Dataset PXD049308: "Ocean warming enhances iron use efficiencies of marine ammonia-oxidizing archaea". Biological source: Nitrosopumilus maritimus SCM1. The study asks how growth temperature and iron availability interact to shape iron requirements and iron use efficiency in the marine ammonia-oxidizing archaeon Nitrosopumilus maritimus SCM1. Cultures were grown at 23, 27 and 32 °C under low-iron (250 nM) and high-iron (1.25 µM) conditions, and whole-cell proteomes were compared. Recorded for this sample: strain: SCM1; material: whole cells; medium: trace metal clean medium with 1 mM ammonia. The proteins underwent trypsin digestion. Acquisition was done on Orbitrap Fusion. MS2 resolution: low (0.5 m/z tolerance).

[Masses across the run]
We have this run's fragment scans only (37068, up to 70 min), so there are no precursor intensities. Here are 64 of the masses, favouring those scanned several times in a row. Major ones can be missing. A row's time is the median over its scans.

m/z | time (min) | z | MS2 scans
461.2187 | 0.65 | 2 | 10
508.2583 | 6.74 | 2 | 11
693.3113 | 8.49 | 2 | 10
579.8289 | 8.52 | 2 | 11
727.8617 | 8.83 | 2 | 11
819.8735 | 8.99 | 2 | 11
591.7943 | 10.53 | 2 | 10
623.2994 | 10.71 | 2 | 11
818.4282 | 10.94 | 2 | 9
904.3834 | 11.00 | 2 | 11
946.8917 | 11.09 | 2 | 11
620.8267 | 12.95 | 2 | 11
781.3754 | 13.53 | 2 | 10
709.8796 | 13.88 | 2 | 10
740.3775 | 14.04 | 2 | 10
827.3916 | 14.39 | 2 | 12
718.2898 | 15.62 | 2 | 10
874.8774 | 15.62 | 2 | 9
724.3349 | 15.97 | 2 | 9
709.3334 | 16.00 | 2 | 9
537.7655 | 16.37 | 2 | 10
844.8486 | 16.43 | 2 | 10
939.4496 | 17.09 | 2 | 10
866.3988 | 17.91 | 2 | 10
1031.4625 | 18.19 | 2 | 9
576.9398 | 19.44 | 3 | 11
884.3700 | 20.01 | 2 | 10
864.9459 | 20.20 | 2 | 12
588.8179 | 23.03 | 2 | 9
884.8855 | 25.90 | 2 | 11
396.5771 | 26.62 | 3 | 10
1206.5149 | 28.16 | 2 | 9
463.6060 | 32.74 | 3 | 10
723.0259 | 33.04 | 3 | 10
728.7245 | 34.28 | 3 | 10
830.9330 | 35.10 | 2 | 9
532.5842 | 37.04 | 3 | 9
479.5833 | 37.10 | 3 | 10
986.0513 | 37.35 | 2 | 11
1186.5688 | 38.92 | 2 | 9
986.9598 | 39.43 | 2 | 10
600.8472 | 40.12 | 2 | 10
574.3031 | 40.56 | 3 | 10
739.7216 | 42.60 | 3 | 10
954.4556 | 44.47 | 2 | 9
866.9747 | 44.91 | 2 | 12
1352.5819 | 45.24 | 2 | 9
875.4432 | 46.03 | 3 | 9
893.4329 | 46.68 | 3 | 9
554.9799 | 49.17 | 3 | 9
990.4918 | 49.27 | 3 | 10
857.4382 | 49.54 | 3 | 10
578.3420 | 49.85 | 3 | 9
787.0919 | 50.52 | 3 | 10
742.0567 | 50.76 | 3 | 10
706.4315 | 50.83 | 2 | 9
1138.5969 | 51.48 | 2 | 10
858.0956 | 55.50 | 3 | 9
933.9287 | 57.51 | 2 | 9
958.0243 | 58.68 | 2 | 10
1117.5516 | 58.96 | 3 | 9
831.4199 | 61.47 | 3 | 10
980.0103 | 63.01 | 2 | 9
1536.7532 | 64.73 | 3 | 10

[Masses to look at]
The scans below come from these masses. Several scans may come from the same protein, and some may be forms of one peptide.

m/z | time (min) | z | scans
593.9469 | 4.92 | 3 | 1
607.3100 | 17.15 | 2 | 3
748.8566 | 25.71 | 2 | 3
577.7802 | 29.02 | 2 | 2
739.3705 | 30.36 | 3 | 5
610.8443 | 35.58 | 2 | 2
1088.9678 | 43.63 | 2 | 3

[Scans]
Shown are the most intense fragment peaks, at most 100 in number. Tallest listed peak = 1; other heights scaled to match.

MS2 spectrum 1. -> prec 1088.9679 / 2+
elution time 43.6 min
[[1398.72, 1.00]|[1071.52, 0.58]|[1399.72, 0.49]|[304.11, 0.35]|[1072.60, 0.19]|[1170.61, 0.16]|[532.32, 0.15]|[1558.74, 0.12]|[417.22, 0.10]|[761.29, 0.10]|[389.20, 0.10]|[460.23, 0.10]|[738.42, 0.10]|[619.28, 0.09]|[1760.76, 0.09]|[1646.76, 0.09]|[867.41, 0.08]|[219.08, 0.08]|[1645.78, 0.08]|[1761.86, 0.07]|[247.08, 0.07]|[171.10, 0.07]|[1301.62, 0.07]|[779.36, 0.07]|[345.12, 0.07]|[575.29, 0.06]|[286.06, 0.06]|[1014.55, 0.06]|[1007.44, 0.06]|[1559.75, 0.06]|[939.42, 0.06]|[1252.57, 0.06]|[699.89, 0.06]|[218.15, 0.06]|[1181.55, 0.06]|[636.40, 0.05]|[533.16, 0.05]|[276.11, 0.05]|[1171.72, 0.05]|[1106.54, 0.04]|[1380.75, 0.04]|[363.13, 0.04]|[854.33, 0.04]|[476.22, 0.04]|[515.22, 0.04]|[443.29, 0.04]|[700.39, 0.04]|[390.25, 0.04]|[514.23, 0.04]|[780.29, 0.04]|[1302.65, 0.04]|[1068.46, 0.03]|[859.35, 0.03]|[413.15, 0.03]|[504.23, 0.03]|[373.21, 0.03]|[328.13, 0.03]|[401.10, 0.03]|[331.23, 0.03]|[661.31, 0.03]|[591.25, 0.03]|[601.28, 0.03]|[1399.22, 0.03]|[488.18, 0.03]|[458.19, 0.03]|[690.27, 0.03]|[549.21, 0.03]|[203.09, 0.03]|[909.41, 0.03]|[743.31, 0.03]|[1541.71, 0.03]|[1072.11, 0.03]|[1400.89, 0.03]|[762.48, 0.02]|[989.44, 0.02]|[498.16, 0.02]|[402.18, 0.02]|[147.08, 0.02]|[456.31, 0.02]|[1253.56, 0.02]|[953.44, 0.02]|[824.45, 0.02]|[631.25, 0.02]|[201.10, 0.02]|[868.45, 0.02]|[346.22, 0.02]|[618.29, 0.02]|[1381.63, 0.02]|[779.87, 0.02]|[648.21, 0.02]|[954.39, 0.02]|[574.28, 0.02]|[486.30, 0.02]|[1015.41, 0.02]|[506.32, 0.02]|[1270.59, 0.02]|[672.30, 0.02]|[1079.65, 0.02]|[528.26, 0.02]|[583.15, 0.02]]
Match: DMGLDSC[Carbamidomethyl]PMVGFEYDELAK (99%)
From: Nitroreductase (Nmar_0360, A9A472)
Peak annotations:
147.08	y1+
201.10	y2-NH3+
218.15	y2+
219.08	a2+
247.08	b2+
276.11	a3+
286.06	b3-H2O+
304.11	b3+
331.23	y3+
389.20	a4+
417.22	b4+
443.29	y4-NH3+
460.23	y4+
504.23	a5+
514.23	b5-H2O+
532.32	b5+
533.16	b5+ iso1
575.29	y5+
591.25	a6+
601.28	b6-H2O+
619.28	b6+
699.89	y12++
738.42	y6+
761.29	b7-H2O+
762.48	b7-H2O+ iso1
779.36	b7+
779.87	y13++
867.41	y7+
868.45	y7+ iso1
989.44	b9-H2O+
1007.44	b9+
1014.55	y8+
1015.41	y8+ iso1
1071.52	y9+
1106.54	b10+
1170.61	y10+
1171.72	y10+ iso1
1301.62	y11+
1302.65	y11+ iso1
1380.75	y12-H2O+
1398.72	y12+
1541.71	y13-NH3+
1558.74	y13+
1559.75	y13+ iso1
1645.78	y14+
1646.76	y14+ iso1
1760.76	y15+
1761.86	y15+ iso1

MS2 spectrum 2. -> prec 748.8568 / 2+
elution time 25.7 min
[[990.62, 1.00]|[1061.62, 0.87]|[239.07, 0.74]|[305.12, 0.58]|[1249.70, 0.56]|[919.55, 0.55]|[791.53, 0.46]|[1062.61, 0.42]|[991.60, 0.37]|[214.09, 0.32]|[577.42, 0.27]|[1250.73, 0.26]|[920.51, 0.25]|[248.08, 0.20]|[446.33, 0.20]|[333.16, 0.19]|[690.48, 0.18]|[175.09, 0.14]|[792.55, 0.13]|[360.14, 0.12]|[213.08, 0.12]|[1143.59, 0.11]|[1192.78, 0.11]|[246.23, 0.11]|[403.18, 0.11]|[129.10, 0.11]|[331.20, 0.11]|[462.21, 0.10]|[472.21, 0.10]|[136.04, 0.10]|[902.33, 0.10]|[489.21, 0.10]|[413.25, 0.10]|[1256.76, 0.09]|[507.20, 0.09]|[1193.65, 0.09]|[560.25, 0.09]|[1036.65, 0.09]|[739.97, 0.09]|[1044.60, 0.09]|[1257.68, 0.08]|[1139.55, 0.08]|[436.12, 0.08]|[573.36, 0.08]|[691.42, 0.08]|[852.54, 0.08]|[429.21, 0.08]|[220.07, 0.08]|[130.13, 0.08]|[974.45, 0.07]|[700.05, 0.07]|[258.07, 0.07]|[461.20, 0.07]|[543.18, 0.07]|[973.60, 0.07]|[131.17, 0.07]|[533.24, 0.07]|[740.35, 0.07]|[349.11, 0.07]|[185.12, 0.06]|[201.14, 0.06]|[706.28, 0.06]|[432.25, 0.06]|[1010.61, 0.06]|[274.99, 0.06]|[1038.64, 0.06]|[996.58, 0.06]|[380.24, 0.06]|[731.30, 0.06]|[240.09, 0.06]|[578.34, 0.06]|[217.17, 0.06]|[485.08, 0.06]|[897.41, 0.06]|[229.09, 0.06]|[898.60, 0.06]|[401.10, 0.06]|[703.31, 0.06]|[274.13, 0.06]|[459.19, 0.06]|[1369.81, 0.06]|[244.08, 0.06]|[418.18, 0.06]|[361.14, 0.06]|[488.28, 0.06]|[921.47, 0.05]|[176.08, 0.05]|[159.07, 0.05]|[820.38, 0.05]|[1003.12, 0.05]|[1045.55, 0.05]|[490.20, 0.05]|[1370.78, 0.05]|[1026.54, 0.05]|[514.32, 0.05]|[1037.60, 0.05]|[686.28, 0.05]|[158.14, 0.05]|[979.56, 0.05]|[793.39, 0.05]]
Match: SC[Carbamidomethyl]GMAAQTIMLSAR (99%)
From: Nitroreductase (Nmar_0360, A9A472)
Peak annotations:
158.14	y1-NH3+
175.09	y1+
220.07	a2+
229.09	y2-NH3+
246.23	y2+
248.08	b2+
305.12	b3+
333.16	y3+
418.18	b4-H2O+
429.21	y4-NH3+
436.12	b4+
446.33	y4+
489.21	b5-H2O+
507.20	b5+
560.25	b6-H2O+
577.42	y5+
690.48	y6+
691.42	y6+ iso1
706.28	b7+
739.97	parent-H2O++
791.53	y7+
792.55	y7+ iso1
919.55	y8+
973.60	y9-NH3+
990.62	y9+
991.60	y9+ iso1
1044.60	y10-NH3+
1045.55	y10-NH3+ iso1
1061.62	y10+
1062.61	y10+ iso1
1192.78	y11+
1193.65	y11+ iso1
1249.70	y12+
1250.73	y12+ iso1

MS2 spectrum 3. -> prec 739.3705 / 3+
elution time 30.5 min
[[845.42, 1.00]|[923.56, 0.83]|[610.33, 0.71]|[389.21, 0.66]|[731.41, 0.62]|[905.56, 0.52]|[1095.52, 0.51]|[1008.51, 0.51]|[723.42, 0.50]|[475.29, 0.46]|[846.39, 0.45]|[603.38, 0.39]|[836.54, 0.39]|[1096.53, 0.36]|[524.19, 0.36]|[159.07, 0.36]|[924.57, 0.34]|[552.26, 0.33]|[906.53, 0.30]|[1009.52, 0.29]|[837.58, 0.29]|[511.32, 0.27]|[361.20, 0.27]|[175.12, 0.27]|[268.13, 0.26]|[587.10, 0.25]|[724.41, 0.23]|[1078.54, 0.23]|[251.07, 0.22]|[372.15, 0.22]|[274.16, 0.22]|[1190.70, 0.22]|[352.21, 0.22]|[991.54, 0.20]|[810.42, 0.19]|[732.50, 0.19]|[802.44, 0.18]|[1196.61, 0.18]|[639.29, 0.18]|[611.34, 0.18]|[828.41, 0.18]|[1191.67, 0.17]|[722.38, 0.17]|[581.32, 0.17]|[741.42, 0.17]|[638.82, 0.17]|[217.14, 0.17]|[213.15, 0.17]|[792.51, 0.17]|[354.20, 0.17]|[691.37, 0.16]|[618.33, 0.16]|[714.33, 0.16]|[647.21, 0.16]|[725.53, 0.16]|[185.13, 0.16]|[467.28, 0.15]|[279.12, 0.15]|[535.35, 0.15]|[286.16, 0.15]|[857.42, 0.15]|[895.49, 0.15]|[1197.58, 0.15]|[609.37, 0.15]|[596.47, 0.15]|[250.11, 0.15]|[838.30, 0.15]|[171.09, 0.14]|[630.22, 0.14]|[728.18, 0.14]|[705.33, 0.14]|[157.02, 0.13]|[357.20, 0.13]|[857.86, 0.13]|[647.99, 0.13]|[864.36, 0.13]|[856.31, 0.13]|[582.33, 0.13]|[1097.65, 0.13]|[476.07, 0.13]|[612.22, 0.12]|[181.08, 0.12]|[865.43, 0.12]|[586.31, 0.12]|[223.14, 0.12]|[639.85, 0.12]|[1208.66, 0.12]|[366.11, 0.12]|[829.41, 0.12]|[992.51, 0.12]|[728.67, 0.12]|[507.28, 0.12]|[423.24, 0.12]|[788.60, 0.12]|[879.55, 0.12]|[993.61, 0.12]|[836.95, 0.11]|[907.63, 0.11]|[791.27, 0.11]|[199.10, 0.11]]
Match: LMEHVILSPTSYNQQNWR (99%)
From: Nitroreductase (Nmar_0360, A9A472)
Peak annotations:
159.07	imm. W
175.12	y1+
217.14	a2+
361.20	y2+
475.29	y3+
511.32	b4+
586.31	y4-NH3+
603.38	y4+
610.33	b5+
611.34	b5+ iso1
714.33	y5-NH3+
723.42	b6+
724.41	b6+ iso1
731.41	y5+
732.50	y5+ iso1
828.41	y6-NH3+
829.41	y6-NH3+ iso1
836.54	b7+
845.42	y6+
846.39	y6+ iso1
905.56	b8-H2O+
906.53	b8-H2O+ iso1
923.56	b8+
924.57	b8+ iso1
1008.51	y7+
1009.52	y7+ iso1
1078.54	y8-NH3+
1095.52	y8+
1096.53	y8+ iso1
1190.70	b11-H2O+
1191.67	b11-H2O+ iso1
1196.61	y9+
1197.58	y9+ iso1
1208.66	b11+

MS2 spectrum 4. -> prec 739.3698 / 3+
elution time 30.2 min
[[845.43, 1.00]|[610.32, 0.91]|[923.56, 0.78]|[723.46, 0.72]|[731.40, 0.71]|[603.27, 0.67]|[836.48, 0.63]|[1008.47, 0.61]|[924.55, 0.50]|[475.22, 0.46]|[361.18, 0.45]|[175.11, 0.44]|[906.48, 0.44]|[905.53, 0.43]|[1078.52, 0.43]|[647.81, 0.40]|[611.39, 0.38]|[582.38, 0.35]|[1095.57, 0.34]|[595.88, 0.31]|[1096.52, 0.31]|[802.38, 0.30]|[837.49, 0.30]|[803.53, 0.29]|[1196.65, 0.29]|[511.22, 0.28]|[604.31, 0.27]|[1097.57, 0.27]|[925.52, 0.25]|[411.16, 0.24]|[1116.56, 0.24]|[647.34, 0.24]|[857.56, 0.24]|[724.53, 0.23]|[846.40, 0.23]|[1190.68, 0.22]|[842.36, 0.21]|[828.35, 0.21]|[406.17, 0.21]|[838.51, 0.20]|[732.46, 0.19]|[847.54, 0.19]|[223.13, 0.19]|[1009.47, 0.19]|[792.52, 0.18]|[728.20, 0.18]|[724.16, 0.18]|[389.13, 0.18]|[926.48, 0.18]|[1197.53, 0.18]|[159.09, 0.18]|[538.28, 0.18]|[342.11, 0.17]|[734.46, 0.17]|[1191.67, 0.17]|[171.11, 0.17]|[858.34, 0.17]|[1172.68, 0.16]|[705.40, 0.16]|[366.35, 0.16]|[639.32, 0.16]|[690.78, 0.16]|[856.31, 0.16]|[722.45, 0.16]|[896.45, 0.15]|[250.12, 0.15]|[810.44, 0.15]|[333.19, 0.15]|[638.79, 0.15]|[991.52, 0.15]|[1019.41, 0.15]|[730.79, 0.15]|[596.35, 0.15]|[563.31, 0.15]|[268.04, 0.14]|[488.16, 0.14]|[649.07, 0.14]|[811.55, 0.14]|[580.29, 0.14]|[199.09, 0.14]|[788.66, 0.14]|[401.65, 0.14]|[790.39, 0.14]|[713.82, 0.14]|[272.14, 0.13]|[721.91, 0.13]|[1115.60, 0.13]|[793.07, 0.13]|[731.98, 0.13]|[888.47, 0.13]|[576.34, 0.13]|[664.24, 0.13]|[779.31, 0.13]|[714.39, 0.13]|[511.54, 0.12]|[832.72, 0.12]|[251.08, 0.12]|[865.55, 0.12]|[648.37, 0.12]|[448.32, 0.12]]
Same precursor as scan 3 and at about the same time. Recurring here: that scan's y2+, y3+, y4+, y5+, y6+, y7+, y8+ and y9+.
Match: LMEHVILSPTSYNQQNWR (99%)
From: Nitroreductase (Nmar_0360, A9A472)
Peak annotations:
159.09	imm. W
175.11	y1+
361.18	y2+
366.35	y5++
475.22	y3+
511.22	b4+
595.88	b11-H2O++
603.27	y4+
604.31	y4+ iso1
610.32	b5+
611.39	b5+ iso1
647.34	y10++
690.78	y11++
705.40	b6-H2O+
714.39	y5-NH3+
723.46	b6+
731.40	y5+
828.35	y6-NH3+
836.48	b7+
837.49	b7+ iso1
845.43	y6+
846.40	y6+ iso1
905.53	b8-H2O+
923.56	b8+
924.55	b8+ iso1
1008.47	y7+
1009.47	y7+ iso1
1078.52	y8-NH3+
1095.57	y8+
1190.68	b11-H2O+
1191.67	b11-H2O+ iso1
1196.65	y9+
1197.53	y9+ iso1

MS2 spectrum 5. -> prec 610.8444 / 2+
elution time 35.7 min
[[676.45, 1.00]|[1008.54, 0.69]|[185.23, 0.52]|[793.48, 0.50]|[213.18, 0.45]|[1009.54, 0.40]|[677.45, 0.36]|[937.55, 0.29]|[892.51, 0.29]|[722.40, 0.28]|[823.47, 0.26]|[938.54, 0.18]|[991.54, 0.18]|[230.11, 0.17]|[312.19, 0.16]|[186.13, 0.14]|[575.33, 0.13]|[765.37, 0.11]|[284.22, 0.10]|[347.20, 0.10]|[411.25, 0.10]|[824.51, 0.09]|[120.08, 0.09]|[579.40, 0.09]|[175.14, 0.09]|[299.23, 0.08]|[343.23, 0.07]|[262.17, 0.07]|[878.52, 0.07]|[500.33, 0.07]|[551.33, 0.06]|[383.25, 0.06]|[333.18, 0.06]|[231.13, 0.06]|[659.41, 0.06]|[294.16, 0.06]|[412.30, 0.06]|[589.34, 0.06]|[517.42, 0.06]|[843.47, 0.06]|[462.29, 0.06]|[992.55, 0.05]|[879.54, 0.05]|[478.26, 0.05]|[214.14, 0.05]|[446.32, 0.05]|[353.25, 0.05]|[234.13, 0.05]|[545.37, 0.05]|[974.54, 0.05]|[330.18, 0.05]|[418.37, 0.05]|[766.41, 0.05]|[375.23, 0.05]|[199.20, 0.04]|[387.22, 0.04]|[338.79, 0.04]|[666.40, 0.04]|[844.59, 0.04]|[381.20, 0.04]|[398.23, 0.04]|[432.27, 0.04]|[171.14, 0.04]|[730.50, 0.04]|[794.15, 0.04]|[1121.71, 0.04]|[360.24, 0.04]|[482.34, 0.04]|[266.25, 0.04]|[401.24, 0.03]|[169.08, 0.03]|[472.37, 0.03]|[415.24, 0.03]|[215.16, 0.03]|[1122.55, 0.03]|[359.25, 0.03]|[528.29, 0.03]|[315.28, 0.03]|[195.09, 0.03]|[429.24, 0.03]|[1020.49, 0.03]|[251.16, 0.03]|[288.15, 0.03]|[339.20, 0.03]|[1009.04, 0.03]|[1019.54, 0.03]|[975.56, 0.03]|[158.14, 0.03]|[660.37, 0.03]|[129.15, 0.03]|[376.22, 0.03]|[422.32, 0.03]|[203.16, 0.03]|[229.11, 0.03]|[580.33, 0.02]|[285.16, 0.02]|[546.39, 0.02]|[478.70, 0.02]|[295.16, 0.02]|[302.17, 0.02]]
Match: VLANFPGFISR (98%)
From: Antibiotic biosynthesis monooxygenase (Nmar_1116, A9A4N4)
Peak annotations:
120.08	imm. F
158.14	y1-NH3+
175.14	y1+
185.23	a2+
195.09	b2-H2O+
213.18	b2+
262.17	y2+
266.25	b3-H2O+
284.22	b3+
375.23	y3+
381.20	b4-NH3+
398.23	b4+
528.29	b5-NH3+
545.37	b5+
579.40	y5+
580.33	y5+ iso1
659.41	y6-NH3+
660.37	y6-NH3+ iso1
676.45	y6+
677.45	y6+ iso1
823.47	y7+
824.51	y7+ iso1
937.55	y8+
938.54	y8+ iso1
991.54	y9-NH3+
992.55	y9-NH3+ iso1
1008.54	y9+
1121.71	y10+
1122.55	y10+ iso1

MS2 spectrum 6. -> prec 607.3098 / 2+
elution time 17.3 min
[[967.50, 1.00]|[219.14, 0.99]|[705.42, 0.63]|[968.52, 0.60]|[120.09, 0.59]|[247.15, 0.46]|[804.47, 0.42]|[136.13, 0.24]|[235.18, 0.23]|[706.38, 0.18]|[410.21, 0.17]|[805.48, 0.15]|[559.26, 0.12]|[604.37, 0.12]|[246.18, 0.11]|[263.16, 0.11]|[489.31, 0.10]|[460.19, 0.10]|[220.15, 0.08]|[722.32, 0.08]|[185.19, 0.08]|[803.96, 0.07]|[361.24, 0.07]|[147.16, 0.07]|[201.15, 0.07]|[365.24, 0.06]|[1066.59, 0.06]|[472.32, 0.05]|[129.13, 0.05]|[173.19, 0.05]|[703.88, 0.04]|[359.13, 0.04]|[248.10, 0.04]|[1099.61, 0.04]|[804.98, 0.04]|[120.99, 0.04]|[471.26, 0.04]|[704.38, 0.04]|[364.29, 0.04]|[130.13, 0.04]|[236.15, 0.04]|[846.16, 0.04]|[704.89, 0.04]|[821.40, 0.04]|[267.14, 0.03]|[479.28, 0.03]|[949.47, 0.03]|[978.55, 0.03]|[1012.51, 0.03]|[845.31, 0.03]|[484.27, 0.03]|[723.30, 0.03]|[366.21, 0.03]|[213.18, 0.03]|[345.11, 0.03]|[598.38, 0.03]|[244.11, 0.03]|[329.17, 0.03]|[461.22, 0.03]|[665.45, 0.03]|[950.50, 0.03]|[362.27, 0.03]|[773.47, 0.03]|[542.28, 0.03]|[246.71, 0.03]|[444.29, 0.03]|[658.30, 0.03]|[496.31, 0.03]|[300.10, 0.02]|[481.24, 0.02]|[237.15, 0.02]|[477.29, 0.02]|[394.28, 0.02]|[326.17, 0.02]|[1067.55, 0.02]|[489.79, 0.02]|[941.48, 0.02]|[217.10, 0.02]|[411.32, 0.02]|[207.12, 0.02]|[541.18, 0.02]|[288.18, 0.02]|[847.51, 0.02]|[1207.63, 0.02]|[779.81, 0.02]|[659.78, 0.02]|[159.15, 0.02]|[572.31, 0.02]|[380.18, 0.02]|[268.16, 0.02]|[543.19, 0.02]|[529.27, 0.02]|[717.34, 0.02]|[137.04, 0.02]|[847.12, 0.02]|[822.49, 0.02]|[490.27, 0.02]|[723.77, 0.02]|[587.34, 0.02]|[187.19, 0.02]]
Match: FVYVTDQDVK (99%)
From: Nitroreductase (Nmar_0360, A9A472)
Peak annotations:
129.13	y1-H2O+
136.13	imm. Y
147.16	y1+
219.14	a2+
246.18	y2+
247.15	b2+
361.24	y3+
410.21	b3+
411.32	b3+ iso1
471.26	y4-H2O+
472.32	y4-NH3+
481.24	a4+
489.31	y4+
587.34	y5-NH3+
598.38	parent-H2O++
604.37	y5+
705.42	y6+
706.38	y6+ iso1
804.47	y7+
949.47	y8-H2O+
967.50	y8+
1066.59	y9+
1067.55	b9+

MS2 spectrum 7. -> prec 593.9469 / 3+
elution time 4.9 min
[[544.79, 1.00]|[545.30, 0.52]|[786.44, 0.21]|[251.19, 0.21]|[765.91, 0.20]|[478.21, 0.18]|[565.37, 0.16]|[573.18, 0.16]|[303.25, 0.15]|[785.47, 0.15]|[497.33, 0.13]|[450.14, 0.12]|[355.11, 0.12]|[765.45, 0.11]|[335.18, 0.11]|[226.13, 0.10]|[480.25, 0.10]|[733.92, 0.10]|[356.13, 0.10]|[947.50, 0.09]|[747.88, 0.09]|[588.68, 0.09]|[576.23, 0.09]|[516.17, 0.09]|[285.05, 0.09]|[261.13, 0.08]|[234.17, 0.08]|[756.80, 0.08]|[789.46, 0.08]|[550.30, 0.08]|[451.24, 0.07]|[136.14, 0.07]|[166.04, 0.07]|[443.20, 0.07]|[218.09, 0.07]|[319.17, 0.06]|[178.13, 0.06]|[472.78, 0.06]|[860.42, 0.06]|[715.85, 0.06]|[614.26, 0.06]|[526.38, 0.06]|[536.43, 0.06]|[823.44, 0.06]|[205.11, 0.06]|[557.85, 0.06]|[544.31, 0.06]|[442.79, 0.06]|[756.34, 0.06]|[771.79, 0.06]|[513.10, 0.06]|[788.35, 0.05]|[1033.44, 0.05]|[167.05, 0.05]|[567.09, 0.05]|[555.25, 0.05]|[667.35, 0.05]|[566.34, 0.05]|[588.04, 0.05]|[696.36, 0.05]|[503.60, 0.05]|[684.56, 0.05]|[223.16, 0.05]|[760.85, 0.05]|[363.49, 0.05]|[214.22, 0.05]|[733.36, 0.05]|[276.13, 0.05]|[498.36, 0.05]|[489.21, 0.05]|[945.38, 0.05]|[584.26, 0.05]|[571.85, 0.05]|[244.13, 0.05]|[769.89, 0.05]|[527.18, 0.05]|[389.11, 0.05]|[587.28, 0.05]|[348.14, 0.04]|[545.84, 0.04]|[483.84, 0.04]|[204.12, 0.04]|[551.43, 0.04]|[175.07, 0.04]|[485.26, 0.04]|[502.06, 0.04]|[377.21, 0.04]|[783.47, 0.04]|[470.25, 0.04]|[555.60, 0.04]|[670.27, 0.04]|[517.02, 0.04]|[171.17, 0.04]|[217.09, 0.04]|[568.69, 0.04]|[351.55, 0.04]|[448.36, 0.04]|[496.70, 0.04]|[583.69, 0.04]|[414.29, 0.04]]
Match: LHPQGHSYM[Oxidation]SEPPQR (95%)
From: Antibiotic biosynthesis monooxygenase (Nmar_1116, A9A4N4)
Peak annotations:
136.14	imm. Y
175.07	y1+
223.16	a2+
251.19	b2+
285.05	y2-H2O+
303.25	y2+
348.14	b3+
480.25	y4-NH3+
497.33	y4+
498.36	y4+ iso1
516.17	b5-NH3+
517.02	b5-NH3+ iso1
765.45	y13++
860.42	y7+

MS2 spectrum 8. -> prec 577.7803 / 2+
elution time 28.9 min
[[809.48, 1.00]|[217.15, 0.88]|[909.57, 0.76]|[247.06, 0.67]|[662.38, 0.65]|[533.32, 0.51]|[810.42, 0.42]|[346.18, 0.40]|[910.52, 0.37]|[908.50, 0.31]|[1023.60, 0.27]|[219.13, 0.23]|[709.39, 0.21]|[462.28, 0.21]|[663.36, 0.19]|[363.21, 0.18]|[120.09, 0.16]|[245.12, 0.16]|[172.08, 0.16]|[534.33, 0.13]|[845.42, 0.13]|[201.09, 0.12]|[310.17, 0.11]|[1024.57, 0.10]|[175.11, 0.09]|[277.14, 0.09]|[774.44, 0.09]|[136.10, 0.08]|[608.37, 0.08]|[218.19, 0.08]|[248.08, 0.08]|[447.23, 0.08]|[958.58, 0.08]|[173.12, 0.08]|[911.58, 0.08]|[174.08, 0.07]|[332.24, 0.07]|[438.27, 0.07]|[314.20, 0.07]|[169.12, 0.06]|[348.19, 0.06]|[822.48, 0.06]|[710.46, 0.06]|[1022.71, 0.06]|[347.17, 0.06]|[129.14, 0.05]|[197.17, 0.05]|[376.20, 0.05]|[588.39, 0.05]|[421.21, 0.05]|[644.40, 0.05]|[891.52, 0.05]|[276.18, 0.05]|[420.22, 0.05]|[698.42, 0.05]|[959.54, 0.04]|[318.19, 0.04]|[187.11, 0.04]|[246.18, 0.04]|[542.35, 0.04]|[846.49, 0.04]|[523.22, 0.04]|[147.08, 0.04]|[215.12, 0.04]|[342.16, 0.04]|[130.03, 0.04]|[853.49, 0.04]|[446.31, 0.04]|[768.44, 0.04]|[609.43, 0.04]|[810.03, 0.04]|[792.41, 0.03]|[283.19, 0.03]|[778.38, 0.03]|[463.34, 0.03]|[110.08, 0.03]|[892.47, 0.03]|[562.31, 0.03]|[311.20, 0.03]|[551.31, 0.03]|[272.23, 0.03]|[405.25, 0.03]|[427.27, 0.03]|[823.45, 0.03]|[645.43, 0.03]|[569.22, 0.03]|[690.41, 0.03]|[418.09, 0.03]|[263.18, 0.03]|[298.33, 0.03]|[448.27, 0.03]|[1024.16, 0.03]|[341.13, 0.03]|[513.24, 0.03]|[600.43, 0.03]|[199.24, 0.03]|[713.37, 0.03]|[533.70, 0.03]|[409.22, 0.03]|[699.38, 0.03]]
Match: MDVFEAVSTR (99%)
From: Nitroreductase (Nmar_0360, A9A472)
Peak annotations:
120.09	imm. F
175.11	y1+
219.13	a2+
247.06	b2+
276.18	y2+
318.19	a3+
346.18	b3+
363.21	y3+
462.28	y4+
463.34	y4+ iso1
533.32	y5+
644.40	y6-H2O+
662.38	y6+
663.36	y6+ iso1
774.44	b7-H2O+
809.48	y7+
908.50	y8+
1023.60	y9+

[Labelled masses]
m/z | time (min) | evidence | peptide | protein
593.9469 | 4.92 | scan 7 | LHPQGHSYM[Oxidation]SEPPQR | Antibiotic biosynthesis monooxygenase (A9A4N4)
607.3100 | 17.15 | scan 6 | FVYVTDQDVK | Nitroreductase (A9A472)
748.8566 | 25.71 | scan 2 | SC[Carbamidomethyl]GMAAQTIMLSAR | Nitroreductase (A9A472)
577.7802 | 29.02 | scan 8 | MDVFEAVSTR | Nitroreductase (A9A472)
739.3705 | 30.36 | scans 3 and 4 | LMEHVILSPTSYNQQNWR | Nitroreductase (A9A472)
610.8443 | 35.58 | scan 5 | VLANFPGFISR | Antibiotic biosynthesis monooxygenase (A9A4N4)
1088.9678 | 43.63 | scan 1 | DMGLDSC[Carbamidomethyl]PMVGFEYDELAK | Nitroreductase (A9A472)

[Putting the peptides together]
- Scans 1, 2, 3, 4, 6 and 8: 5 peptides of Nitroreductase (Nmar_0360, A9A472). These scans cover residues 1-10, 30-57 and 127-159 of its 200 residues.
- Scans 5 and 7: 2 peptides of Antibiotic biosynthesis monooxygenase (Nmar_1116, A9A4N4). These scans cover residues 28-38 and 72-86 of its 94 residues.